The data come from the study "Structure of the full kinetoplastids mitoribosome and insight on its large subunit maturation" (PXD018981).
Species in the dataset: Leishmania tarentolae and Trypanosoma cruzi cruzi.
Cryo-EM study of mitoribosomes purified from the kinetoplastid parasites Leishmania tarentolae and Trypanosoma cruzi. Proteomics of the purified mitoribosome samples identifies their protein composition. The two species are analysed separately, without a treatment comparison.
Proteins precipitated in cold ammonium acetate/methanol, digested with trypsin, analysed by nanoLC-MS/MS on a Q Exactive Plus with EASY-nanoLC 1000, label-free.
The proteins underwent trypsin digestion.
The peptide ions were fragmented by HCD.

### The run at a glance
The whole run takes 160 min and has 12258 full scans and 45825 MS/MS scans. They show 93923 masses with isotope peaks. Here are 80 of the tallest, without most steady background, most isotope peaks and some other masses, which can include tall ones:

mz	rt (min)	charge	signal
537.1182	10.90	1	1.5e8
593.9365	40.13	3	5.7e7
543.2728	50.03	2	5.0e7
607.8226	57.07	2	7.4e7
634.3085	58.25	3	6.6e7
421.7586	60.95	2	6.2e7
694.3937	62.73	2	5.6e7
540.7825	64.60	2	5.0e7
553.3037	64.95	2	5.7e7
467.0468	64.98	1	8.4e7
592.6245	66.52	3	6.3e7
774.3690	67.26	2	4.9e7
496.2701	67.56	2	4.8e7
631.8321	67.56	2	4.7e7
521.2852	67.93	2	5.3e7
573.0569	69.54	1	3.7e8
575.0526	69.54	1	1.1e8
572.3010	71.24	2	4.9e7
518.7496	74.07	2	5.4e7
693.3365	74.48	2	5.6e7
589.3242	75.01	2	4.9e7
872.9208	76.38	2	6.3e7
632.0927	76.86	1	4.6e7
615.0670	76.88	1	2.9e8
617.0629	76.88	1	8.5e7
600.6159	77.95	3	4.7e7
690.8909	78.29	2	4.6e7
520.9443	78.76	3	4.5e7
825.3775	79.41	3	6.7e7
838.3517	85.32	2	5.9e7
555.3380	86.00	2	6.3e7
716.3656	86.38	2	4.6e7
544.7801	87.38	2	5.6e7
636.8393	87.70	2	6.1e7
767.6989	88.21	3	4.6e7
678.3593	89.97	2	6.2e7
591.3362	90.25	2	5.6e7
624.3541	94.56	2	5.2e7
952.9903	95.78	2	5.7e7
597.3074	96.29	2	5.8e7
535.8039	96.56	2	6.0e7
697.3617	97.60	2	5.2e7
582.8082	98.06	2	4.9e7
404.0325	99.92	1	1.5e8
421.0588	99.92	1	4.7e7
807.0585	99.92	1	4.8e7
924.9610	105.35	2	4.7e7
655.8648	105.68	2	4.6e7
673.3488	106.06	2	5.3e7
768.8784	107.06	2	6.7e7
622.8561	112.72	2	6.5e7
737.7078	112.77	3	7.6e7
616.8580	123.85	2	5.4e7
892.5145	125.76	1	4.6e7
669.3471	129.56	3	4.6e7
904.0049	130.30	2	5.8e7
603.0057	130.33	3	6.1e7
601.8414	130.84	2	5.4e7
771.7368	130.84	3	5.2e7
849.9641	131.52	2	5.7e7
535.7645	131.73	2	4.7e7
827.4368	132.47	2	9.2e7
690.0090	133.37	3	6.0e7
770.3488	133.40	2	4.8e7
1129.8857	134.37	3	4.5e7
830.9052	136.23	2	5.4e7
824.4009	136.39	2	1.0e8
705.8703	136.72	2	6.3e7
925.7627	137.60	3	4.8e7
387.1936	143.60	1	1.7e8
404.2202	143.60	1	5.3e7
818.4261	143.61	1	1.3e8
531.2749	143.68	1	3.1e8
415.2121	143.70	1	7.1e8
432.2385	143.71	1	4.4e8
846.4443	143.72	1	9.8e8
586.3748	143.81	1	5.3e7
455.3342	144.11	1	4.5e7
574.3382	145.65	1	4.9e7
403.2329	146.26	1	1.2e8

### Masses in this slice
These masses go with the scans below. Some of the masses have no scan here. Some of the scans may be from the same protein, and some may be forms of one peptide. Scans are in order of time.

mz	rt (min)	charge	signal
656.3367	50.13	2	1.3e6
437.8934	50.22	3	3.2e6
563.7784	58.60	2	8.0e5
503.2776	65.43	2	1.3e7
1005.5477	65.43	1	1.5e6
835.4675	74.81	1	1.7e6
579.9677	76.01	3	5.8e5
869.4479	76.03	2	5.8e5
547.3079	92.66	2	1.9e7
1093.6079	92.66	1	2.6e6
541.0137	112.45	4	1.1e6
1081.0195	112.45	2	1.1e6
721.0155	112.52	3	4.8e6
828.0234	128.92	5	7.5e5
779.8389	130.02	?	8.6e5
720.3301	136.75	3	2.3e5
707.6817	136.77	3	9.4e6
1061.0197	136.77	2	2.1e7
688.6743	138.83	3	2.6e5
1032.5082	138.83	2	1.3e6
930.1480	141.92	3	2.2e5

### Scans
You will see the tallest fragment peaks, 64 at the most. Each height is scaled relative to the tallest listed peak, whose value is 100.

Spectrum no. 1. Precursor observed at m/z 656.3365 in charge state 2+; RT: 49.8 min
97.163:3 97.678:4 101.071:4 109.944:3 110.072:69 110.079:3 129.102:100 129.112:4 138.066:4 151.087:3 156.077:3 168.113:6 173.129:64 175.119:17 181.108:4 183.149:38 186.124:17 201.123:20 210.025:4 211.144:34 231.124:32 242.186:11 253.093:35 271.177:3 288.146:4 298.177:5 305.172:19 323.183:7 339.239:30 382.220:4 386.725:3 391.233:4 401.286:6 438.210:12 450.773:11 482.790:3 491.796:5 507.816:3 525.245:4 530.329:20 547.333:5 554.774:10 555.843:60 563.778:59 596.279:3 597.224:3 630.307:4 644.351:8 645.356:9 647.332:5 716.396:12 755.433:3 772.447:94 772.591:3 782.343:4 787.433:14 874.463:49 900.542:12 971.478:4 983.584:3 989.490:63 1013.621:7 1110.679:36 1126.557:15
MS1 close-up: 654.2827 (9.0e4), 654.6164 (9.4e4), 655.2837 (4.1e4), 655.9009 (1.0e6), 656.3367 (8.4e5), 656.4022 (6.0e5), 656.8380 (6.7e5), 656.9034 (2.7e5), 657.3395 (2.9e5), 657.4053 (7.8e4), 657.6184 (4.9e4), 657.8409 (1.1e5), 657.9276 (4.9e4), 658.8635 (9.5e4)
Candidates:
#1 GKHDSAADELLR | confident, 99%
Protein: Uncharacterized protein (LtaPh_3549900, A0A640KU21)
Assigned peaks: immonium H = 110.072, immonium R = 129.112, b2-H2O = 168.113, y1 = 175.119, b2 = 186.124, y2-NH3 = 271.177, b3-H2O = 305.172, b3 = 323.183, y3 = 401.286, b4 = 438.210, b5 = 525.245, y4 = 530.329, y10-H2O++ = 554.774, y10++ = 563.778, b6 = 596.279, y5 = 645.356, prec-H2O++ = 647.332, y6 = 716.396, b8 = 782.343, y7 = 787.433, y8 = 874.463, y9-H2O = 971.478, y9 = 989.490, y10 = 1126.557
Likely interfering peptide: TVPLKPQRPFK [z=2] - b2 = 201.123, b3 = 298.177, y3 = 391.233, y4 = 547.333, y6 = 772.447, y7 = 900.542, y8 = 1013.621, y9 = 1110.679

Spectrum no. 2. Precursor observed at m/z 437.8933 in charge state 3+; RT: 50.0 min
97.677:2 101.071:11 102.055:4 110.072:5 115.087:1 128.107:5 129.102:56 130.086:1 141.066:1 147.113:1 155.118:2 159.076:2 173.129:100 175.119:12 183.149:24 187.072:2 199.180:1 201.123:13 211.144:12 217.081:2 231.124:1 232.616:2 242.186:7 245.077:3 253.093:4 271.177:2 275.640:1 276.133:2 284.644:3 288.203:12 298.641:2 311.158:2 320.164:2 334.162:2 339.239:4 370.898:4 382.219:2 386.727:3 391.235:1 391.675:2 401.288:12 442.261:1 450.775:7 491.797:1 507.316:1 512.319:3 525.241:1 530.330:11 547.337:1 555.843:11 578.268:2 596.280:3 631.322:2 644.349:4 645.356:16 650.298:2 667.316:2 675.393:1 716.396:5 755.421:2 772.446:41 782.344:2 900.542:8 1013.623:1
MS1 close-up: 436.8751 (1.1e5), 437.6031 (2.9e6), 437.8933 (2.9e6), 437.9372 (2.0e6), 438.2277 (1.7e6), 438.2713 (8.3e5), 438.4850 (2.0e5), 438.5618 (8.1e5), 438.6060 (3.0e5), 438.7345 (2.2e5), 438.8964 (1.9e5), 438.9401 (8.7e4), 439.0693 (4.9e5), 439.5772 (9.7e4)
Same neutral mass as scan 1, at another charge and at about the same time. Shared peaks include that scan's b5, b6, b8, y1, y3, y4, y5 and y6.
Candidates:
#1 GKHDSAADELLR | confident, 98%
Protein: Uncharacterized protein (LtaPh_3549900, A0A640KU21)
Assigned peaks: immonium E = 102.055, immonium H = 110.072, y1 = 175.119, y2-NH3 = 271.177, y2 = 288.203, b6++ = 298.641, b7++ = 334.162, b8++ = 391.675, y3 = 401.288, y4-H2O = 512.319, b5 = 525.241, y4 = 530.330, b6-H2O = 578.268, b6 = 596.280, y5 = 645.356, b7 = 667.316, y6 = 716.396, b8 = 782.344
Likely interfering peptide: TVPLKPQRPFK [z=3] - y1 = 147.113, b2 = 201.123, y3 = 391.235, y4 = 547.337, y5 = 675.393, y6 = 772.446, y7 = 900.542, y8 = 1013.623

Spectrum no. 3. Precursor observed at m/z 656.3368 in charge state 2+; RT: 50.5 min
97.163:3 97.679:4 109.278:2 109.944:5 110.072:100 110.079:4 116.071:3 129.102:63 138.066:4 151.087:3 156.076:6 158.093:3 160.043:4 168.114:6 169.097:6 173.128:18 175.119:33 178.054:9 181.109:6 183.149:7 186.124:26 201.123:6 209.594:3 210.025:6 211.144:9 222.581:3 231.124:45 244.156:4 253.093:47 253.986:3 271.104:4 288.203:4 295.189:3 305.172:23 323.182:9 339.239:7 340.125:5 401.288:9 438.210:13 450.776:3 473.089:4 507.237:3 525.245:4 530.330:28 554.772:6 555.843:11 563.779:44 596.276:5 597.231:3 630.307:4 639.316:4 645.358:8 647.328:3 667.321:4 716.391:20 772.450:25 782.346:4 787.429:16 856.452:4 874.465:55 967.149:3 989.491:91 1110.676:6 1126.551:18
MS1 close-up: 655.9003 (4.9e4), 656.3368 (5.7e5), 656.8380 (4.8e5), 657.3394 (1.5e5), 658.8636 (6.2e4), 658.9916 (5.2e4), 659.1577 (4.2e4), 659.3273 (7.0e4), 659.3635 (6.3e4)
Same precursor as scan 1. The peaks in common include scan 1's y4, y5, y6, y7, y8, y9, y10 and y10++.
Candidates:
#1 GKHDSAADELLR | confident, 99%
Protein: Uncharacterized protein (LtaPh_3549900, A0A640KU21)
Assigned peaks: immonium H = 110.072, y1-NH3 = 158.093, b2-H2O = 168.114, b2-NH3 = 169.097, y1 = 175.119, b2 = 186.124, int HD = 253.093, y2 = 288.203, a3 = 295.189, b3-H2O = 305.172, b3 = 323.182, int HDS = 340.125, y3 = 401.288, b4 = 438.210, b5 = 525.245, y4 = 530.330, y10-H2O++ = 554.772, y10++ = 563.779, b6 = 596.276, y5 = 645.358, prec-H2O++ = 647.328, b7 = 667.321, y6 = 716.391, b8 = 782.346, y7 = 787.429, y8-H2O = 856.452, y8 = 874.465, y9 = 989.491, y10 = 1126.551

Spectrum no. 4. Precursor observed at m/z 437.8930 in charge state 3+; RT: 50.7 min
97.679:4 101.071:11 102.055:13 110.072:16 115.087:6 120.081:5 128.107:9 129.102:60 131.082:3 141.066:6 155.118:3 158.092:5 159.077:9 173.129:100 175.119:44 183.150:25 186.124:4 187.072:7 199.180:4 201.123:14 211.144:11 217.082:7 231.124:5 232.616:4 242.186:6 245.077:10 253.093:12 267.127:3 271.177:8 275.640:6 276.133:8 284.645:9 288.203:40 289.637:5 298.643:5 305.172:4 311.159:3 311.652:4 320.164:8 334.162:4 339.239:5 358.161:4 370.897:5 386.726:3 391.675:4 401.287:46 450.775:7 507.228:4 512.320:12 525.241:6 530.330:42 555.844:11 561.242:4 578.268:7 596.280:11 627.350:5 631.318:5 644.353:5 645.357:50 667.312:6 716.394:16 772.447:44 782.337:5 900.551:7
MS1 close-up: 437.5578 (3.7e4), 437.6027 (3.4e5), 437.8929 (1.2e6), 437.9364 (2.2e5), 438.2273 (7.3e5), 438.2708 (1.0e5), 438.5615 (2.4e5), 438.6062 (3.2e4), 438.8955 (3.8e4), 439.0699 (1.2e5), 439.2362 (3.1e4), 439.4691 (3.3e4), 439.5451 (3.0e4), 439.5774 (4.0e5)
Same precursor as scan 2. The peaks in common include scan 2's b8, b8++, y1, y2, y3, y4, y5 and y6.
Candidates:
#1 GKHDSAADELLR | confident, 98%
Protein: Uncharacterized protein (LtaPh_3549900, A0A640KU21)
Assigned peaks: immonium E = 102.055, immonium H = 110.072, int SA-CO = 131.082, int SA-H2O = 141.066, y1-NH3 = 158.092, int SA = 159.077, y1 = 175.119, b2 = 186.124, int AD = 187.072, int DE-CO = 217.082, int DE = 245.077, int HD = 253.093, y2-NH3 = 271.177, y2 = 288.203, b6-H2O++ = 289.637, b6++ = 298.643, b3-H2O = 305.172, b7++ = 334.162, int DEL = 358.161, b8++ = 391.675, y3 = 401.287, b5-H2O = 507.228, y4-H2O = 512.320, b5 = 525.241, y4 = 530.330, b6-H2O = 578.268, b6 = 596.280, y5-H2O = 627.350, y5 = 645.357, b7 = 667.312, y6 = 716.394, b8 = 782.337

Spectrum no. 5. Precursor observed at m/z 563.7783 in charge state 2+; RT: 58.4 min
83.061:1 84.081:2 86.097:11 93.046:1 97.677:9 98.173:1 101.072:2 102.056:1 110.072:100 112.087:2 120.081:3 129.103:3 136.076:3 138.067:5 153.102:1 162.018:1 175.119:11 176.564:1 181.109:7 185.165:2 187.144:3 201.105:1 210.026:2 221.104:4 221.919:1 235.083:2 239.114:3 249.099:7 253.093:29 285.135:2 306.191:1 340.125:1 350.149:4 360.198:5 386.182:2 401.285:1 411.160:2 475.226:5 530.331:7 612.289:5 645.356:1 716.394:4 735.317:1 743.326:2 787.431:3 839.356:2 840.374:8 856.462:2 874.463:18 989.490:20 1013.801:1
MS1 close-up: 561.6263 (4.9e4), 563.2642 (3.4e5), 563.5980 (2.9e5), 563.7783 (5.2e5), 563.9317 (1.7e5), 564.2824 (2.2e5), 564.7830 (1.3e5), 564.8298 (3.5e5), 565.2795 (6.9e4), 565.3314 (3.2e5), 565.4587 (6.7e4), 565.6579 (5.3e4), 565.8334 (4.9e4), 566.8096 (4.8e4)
Against scan 4, the neutral mass is about 185.12 Da lighter. Shared peaks include that scan's y1, y3, y4, y5 and y6. Shifted by that mass: that scan's b5 to 340.125 (b3 here), b6 to 411.160 (b4 here).
Candidates:
#1 HDSAADELLR | confident, 99%
Protein: Uncharacterized protein (LtaPh_3549900, A0A640KU21)
Assigned peaks: immonium L/I = 86.097, immonium E = 102.056, immonium H = 110.072, immonium R-NH3 = 112.087, y1 = 175.119, b2-H2O = 235.083, b2 = 253.093, b3 = 340.125, y3 = 401.285, b4 = 411.160, y4 = 530.331, y5 = 645.356, y6 = 716.394, y7 = 787.431, b8 = 839.356, y8 = 874.463, y9 = 989.490

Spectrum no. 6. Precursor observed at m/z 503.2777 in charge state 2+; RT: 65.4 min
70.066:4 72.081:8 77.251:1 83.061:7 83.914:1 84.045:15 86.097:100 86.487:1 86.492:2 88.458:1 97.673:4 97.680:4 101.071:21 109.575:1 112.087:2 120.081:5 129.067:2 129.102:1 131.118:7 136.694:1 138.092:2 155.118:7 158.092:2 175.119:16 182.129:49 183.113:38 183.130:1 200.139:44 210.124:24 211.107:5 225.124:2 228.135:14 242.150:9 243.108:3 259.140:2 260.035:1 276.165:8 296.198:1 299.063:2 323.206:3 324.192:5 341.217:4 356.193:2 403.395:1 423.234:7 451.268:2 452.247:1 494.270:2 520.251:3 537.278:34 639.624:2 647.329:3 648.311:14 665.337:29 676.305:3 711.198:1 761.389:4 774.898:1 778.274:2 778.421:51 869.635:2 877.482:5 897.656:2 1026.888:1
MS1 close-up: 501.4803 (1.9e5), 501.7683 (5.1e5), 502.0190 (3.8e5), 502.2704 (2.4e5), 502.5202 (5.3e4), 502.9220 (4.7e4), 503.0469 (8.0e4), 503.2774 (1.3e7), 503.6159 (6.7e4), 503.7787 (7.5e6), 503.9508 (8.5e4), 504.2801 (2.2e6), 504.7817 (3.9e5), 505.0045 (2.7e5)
Candidates:
#1 QVLQNFTR | confident, 99%
Protein: Uncharacterized protein (LtaPh_3549900, A0A640KU21)
Assigned peaks: immonium V = 72.081, immonium Q-NH3 = 84.045, immonium L/I = 86.097, a1 = 101.071, immonium R-NH3 = 112.087, immonium F = 120.081, y1-NH3 = 158.092, y1 = 175.119, a2 = 200.139, b2-H2O = 210.124, b2-NH3 = 211.107, b2 = 228.135, int LQ = 242.150, int QN = 243.108, y2-NH3 = 259.140, y2 = 276.165, b3-H2O = 323.206, b3-NH3 = 324.192, b3 = 341.217, int LQN = 356.193, y3 = 423.234, b4-H2O = 451.268, b4-NH3 = 452.247, prec-H2O++ = 494.270, y4-NH3 = 520.251, y4 = 537.278, y5-H2O = 647.329, y5-NH3 = 648.311, y5 = 665.337, y6-NH3 = 761.389, y6 = 778.421, y7 = 877.482

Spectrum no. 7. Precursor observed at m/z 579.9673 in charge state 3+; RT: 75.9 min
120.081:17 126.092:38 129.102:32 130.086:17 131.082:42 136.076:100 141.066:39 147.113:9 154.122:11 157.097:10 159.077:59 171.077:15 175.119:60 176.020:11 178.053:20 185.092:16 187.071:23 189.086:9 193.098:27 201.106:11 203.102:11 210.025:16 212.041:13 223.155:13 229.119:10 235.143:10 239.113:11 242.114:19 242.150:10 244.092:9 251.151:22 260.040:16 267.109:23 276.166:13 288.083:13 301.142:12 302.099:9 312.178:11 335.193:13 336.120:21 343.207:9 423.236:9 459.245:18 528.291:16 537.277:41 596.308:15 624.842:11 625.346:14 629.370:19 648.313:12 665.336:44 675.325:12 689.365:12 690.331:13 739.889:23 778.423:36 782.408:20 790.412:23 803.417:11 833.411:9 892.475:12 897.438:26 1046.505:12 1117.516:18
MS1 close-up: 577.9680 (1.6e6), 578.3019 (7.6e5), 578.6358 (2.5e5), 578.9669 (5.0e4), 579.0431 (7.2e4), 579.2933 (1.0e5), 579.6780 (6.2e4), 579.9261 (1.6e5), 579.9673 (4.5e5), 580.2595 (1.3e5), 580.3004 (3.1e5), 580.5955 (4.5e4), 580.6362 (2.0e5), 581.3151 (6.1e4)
Relative to scan 6, this peptide measures about 732.34 Da heavier. Recurring here: that scan's y1, y2, y3, y4, y5 and y6.
Candidates:
#1 ASTTESRQVLQNFTR | confident, 99%
Protein: Uncharacterized protein (LtaPh_3549900, A0A640KU21)
Assigned peaks: immonium F = 120.081, a2 = 131.082, b2-H2O = 141.066, b2 = 159.077, y1 = 175.119, b3-H2O = 242.114, y2 = 276.166, y3 = 423.236, y4 = 537.277, y10++ = 624.842, y10++ iso1 = 625.346, y5-NH3 = 648.313, y5 = 665.336, y11++ = 689.365, y12++ = 739.889, y6 = 778.423, y13++ = 790.412

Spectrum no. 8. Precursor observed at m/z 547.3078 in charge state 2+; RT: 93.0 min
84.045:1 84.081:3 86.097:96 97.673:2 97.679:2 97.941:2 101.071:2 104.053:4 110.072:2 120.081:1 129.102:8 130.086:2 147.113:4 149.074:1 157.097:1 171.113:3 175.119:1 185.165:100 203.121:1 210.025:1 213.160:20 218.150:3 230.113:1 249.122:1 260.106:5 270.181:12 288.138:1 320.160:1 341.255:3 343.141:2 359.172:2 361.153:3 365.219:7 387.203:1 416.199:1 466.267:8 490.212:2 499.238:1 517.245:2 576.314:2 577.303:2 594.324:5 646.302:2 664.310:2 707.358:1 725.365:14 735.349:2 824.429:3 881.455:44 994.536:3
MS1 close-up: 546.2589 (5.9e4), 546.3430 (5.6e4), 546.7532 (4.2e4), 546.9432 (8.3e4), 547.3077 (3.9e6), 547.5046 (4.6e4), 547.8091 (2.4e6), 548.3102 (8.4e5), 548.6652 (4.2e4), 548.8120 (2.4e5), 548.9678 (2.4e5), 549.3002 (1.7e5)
Candidates:
#1 VIGVMQTFAK | confident, 99%
Protein: Uncharacterized protein (LtaPh_3549900, A0A640KU21)
Assigned peaks: immonium Q-NH3 = 84.045, immonium K-NH3 = 84.081, immonium L/I = 86.097, immonium Q = 101.071, immonium M = 104.053, immonium F = 120.081, y1-H2O = 129.102, y1-NH3 = 130.086, y1 = 147.113, int GV = 157.097, int IG = 171.113, a2 = 185.165, b2 = 213.160, y2 = 218.150, int QT = 230.113, int TF = 249.122, int MQ = 260.106, b3 = 270.181, int GVM = 288.138, int TFA = 320.160, int MQT-H2O = 343.141, int VMQ = 359.172, int MQT = 361.153, y3 = 365.219, int GVMQ = 416.199, y4 = 466.267, y5-H2O = 576.314, y5-NH3 = 577.303, y5 = 594.324, y6-H2O = 707.358, y6 = 725.365, y7 = 824.429, y8 = 881.455, y9 = 994.536

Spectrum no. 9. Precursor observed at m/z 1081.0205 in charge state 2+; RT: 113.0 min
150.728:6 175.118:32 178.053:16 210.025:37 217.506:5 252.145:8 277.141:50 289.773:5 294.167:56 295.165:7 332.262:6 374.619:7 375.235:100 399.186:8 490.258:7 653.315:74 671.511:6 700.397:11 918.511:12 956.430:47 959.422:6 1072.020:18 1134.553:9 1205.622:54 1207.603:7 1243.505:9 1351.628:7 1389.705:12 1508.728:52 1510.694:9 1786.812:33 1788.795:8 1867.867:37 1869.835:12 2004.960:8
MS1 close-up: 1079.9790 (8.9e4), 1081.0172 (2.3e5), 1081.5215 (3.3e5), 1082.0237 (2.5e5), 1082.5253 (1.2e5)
Candidates:
#1 HRPFDTSDASEFAPLDLSR | fairly confident, 90%
Protein: Uncharacterized protein (LtaPh_3549900, A0A640KU21)
Assigned peaks: y1 = 175.118, b2-NH3 = 277.141, b2 = 294.167, y3 = 375.235, y4 = 490.258, b5 = 653.315, y6 = 700.397, y8 = 918.511, b8 = 956.430, prec-H2O++ = 1072.020, y11 = 1205.622, y14 = 1508.728, b16 = 1786.812, y17 = 1867.867

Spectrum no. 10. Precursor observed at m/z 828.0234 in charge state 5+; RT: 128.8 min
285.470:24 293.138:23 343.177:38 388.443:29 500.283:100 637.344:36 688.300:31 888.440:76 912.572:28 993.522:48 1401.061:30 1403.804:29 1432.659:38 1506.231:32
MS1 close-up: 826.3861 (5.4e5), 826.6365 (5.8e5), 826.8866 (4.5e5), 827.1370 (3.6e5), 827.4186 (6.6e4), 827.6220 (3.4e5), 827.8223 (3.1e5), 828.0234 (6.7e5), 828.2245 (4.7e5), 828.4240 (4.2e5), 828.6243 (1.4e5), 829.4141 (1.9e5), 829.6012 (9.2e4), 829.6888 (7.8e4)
Candidates:
#1 RLLQSHNGSPVTLLSGDAENIPFVDLQASADHNHPEVR selected as M+2 | tentative, 60%
#2 none of these | tentative, 40%
Protein: Uncharacterized protein (LtaPh_3549900, A0A640KU21), if the peptide is right
Assigned peaks: y4 = 500.283, y5 = 637.344, y7 = 888.440, b9 = 993.522

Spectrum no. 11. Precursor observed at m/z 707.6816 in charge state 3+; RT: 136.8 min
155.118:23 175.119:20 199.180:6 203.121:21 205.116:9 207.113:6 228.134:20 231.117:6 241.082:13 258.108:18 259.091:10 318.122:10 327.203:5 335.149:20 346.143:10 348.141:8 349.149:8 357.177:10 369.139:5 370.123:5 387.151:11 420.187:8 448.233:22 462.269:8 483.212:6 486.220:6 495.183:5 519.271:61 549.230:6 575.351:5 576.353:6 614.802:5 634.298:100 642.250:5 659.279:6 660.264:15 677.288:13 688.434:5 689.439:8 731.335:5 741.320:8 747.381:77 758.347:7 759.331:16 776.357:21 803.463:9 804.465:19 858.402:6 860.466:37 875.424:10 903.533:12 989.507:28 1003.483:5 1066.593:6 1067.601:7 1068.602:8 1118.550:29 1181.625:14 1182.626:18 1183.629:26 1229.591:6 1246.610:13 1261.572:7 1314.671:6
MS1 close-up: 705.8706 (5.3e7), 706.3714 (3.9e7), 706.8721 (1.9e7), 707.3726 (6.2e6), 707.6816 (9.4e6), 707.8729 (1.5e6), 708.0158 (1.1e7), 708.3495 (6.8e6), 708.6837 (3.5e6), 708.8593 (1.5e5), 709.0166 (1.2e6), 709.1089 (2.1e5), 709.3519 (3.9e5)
Candidates:
#1 FSNAEGAVVQEELLDALC[Carbamidomethyl]R | confident, 99%
Protein: Uncharacterized protein (LtaPh_3549900, A0A640KU21)
Assigned peaks: y1 = 175.119, a2 = 207.113, int VQ = 228.134, int EE-H2O = 241.082, int QE = 258.108, int EE = 259.091, y2-NH3 = 318.122, int VVQ = 327.203, y2 = 335.149, b3 = 349.149, int VQE = 357.177, int QEE-H2O = 369.139, int QEE = 387.151, b4 = 420.187, y3 = 448.233, int VQEE = 486.220, y4 = 519.271, b5 = 549.230, y10-H2O++ = 614.802, y5 = 634.298, b7-H2O = 659.279, b7-NH3 = 660.264, b7 = 677.288, y6 = 747.381, b8-H2O = 758.347, b8-NH3 = 759.331, b8 = 776.357, b9-NH3 = 858.402, y7 = 860.466, b9 = 875.424, y8 = 989.507, b10 = 1003.483, y9 = 1118.550, y10-NH3 = 1229.591, y10 = 1246.610, b12 = 1261.572

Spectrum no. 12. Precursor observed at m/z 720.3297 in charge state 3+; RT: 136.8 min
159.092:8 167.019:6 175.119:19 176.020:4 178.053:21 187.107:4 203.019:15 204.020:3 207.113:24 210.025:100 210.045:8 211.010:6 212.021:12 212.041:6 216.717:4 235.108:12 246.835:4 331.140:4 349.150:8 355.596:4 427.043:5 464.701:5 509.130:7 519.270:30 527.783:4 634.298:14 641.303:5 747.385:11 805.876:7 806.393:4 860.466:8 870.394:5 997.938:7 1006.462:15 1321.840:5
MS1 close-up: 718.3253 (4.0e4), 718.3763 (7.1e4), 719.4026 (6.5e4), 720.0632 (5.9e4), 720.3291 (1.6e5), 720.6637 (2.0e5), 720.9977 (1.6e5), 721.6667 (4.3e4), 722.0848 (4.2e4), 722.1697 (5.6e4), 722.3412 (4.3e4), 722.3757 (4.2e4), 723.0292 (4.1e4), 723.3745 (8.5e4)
Compared with scan 11, this peptide measures about 37.94 Da heavier. Recurring here: scan 11's b3, y1, y4, y5, y6 and y7.
Candidates:
#1 FSNAEGAVVQEELLDALC[Carbamidomethyl]R plus a calcium ion in place of two protons (+37.947 Da), site not determined | fairly confident, 90%
Protein: Uncharacterized protein (LtaPh_3549900, A0A640KU21)
Assigned peaks: y1 = 175.119, a2 = 207.113, b2 = 235.108, b3-H2O = 331.140, b3 = 349.150, y4 = 519.270, y5 = 634.298, y6 = 747.385, y14++ = 805.876, y7 = 860.466, y15++ = 870.394, y18-NH3++ = 997.938, y18++ = 1006.462

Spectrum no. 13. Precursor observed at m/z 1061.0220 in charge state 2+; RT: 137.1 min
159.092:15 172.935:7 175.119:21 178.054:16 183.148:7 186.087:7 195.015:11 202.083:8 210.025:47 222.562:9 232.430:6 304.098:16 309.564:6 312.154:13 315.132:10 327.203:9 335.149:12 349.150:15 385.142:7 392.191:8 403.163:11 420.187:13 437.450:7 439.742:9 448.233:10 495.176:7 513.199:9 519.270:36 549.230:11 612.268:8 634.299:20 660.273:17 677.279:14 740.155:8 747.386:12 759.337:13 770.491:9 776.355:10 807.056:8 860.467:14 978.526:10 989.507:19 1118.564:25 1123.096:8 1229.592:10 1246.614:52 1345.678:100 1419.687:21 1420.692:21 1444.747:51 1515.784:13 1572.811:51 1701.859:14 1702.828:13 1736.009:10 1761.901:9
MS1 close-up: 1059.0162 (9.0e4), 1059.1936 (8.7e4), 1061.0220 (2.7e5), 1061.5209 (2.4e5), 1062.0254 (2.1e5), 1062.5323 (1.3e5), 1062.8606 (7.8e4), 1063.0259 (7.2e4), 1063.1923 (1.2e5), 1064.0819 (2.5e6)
Same neutral mass as scan 11, at another charge and at about the same time. The peaks in common include scan 11's y2, y3, y4, y5, y6, y7, y8 and y10.
Candidates:
#1 FSNAEGAVVQEELLDALC[Carbamidomethyl]R | confident, 99%
Protein: Uncharacterized protein (LtaPh_3549900, A0A640KU21)
Assigned peaks: y1 = 175.119, int NA = 186.087, int SN = 202.083, int NAE = 315.132, int VVQ = 327.203, y2 = 335.149, b3 = 349.150, a4 = 392.191, b4-NH3 = 403.163, b4 = 420.187, y3 = 448.233, y4 = 519.270, b5 = 549.230, y5 = 634.299, y6 = 747.386, b8-NH3 = 759.337, b8 = 776.355, y7 = 860.467, y8 = 989.507, y10-NH3 = 1229.592, y10 = 1246.614, y11 = 1345.678, y12 = 1444.747, y13 = 1515.784, y14 = 1572.811, y15 = 1701.859

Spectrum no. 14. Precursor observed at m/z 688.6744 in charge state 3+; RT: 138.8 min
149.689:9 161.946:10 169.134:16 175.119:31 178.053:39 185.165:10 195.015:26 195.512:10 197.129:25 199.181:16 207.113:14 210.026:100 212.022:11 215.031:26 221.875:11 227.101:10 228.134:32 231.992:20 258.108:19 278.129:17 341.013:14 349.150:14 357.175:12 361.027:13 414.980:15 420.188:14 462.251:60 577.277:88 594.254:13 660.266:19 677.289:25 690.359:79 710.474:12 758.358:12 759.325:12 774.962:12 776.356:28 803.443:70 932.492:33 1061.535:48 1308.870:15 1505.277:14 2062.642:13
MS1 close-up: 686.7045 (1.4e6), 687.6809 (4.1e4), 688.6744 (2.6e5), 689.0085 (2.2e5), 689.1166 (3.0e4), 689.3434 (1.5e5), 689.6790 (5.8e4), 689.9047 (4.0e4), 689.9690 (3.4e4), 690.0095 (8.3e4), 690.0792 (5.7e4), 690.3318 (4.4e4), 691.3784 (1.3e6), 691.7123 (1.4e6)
Against scan 11, the neutral mass is about 57.02 Da lighter. Shared peaks include that scan's b3, b4, b7, b8 and y1. Shifted by that mass: scan 11's y2 to 278.129, y4 to 462.251, y5 to 577.277, y6 to 690.359, y7 to 803.443.
Candidates:
#1 FSNAEGAVVQEELLDALCR | confident, 99%
Protein: Uncharacterized protein (LtaPh_3549900, A0A640KU21)
Assigned peaks: y1 = 175.119, a2 = 207.113, int VQ = 228.134, int QE = 258.108, y2 = 278.129, b3 = 349.150, int VQE = 357.175, b4 = 420.188, y4 = 462.251, y5 = 577.277, b7-NH3 = 660.266, b7 = 677.289, y6 = 690.359, b8-NH3 = 759.325, b8 = 776.356, y7 = 803.443, y8 = 932.492, y9 = 1061.535

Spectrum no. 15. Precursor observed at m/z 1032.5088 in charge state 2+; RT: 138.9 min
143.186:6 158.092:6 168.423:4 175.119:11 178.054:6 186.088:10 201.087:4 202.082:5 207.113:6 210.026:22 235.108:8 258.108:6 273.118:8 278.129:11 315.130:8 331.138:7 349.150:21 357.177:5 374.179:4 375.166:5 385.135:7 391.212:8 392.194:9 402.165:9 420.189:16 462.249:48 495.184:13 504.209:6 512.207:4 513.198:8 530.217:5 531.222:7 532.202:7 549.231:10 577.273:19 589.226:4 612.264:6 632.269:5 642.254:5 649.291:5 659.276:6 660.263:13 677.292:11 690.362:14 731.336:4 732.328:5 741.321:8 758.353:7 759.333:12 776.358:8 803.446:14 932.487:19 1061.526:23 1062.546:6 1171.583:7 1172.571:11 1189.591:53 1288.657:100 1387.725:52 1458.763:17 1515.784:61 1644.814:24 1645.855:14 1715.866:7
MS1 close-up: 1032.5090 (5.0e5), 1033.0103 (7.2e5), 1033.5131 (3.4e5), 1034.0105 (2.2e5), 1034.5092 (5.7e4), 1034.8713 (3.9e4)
The same neutral mass as scan 14, at another charge and at about the same time. Shared peaks include that scan's y1, y2, y4, y5, y6, y7, y8 and y9.
Candidates:
#1 FSNAEGAVVQEELLDALCR | confident, 99%
Protein: Uncharacterized protein (LtaPh_3549900, A0A640KU21)
Assigned peaks: y1-NH3 = 158.092, y1 = 175.119, int NA = 186.088, int AE = 201.087, int SN = 202.082, a2 = 207.113, b2 = 235.108, int QE = 258.108, int SNA = 273.118, y2 = 278.129, int NAE = 315.130, b3-H2O = 331.138, b3 = 349.150, int VQE = 357.177, y3 = 391.212, a4 = 392.194, int SNAE = 402.165, b4 = 420.189, y4 = 462.249, b5-H2O = 531.222, b5-NH3 = 532.202, b5 = 549.231, y5 = 577.273, b6-NH3 = 589.226, a7 = 649.291, b7-H2O = 659.276, b7-NH3 = 660.263, b7 = 677.292, y6 = 690.362, b8-H2O = 758.353, b8-NH3 = 759.333, b8 = 776.358, y7 = 803.446, y8 = 932.487, y9 = 1061.526, y10-H2O = 1171.583, y10-NH3 = 1172.571, y10 = 1189.591, y11 = 1288.657, y12 = 1387.725, y13 = 1458.763, y14 = 1515.784, y15 = 1644.814, y16 = 1715.866

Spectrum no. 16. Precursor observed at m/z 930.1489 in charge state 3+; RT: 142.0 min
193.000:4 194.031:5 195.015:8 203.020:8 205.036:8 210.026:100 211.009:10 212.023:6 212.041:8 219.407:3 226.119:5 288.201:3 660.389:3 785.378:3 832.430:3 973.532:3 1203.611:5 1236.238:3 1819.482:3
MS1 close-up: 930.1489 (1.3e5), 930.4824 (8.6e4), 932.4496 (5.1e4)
Candidates:
#1 VVPASLFSDAAAIENVDDAELC[Carbamidomethyl]VLLR selected as M+1 | tentative, 60%
#2 none of these | tentative, 40%
Protein: Uncharacterized protein (LtaPh_3549900, A0A640KU21), if the peptide is right
Assigned peaks: y2 = 288.201, y5 = 660.389, y8 = 973.532, y10 = 1203.611

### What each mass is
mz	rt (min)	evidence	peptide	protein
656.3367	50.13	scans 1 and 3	GKHDSAADELLR	Uncharacterized protein (A0A640KU21)
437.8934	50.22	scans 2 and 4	GKHDSAADELLR	Uncharacterized protein (A0A640KU21)
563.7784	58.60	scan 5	HDSAADELLR	Uncharacterized protein (A0A640KU21)
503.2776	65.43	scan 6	QVLQNFTR	Uncharacterized protein (A0A640KU21)
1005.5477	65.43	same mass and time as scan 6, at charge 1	QVLQNFTR	Uncharacterized protein (A0A640KU21)
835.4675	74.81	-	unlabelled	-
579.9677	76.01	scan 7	ASTTESRQVLQNFTR	Uncharacterized protein (A0A640KU21)
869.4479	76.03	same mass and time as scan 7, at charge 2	ASTTESRQVLQNFTR	Uncharacterized protein (A0A640KU21)
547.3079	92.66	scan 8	VIGVMQTFAK	Uncharacterized protein (A0A640KU21)
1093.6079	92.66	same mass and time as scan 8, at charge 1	VIGVMQTFAK	Uncharacterized protein (A0A640KU21)
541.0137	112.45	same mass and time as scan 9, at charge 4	HRPFDTSDASEFAPLDLSR	Uncharacterized protein (A0A640KU21)
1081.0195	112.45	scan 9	HRPFDTSDASEFAPLDLSR	Uncharacterized protein (A0A640KU21)
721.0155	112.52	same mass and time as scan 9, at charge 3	HRPFDTSDASEFAPLDLSR	Uncharacterized protein (A0A640KU21)
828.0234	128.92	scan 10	RLLQSHNGSPVTLLSGDAENIPFVDLQASADHNHPEVR selected as M+2 (uncertain)	Uncharacterized protein (A0A640KU21), if the peptide is right
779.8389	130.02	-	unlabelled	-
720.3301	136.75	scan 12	FSNAEGAVVQEELLDALC[Carbamidomethyl]R and a calcium ion in place of two protons (+37.947 Da), position not fixed by the fragments	Uncharacterized protein (A0A640KU21)
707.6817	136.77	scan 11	FSNAEGAVVQEELLDALC[Carbamidomethyl]R	Uncharacterized protein (A0A640KU21)
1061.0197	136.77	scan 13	FSNAEGAVVQEELLDALC[Carbamidomethyl]R	Uncharacterized protein (A0A640KU21)
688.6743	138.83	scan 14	FSNAEGAVVQEELLDALCR	Uncharacterized protein (A0A640KU21)
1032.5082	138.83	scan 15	FSNAEGAVVQEELLDALCR	Uncharacterized protein (A0A640KU21)
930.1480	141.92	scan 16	VVPASLFSDAAAIENVDDAELC[Carbamidomethyl]VLLR selected as M+1 (uncertain)	Uncharacterized protein (A0A640KU21), if the peptide is right

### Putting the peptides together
- Scans 1, 2, 3, 4, 5, 6, 7, 8, 9, 11, 12, 13, 14 and 15: 7 peptides of Uncharacterized protein (LtaPh_3549900, A0A640KU21). These scans cover residues 270-288, 388-428 and 482-496 of its 1020 residues. Scans 10 and 16 may belong here too.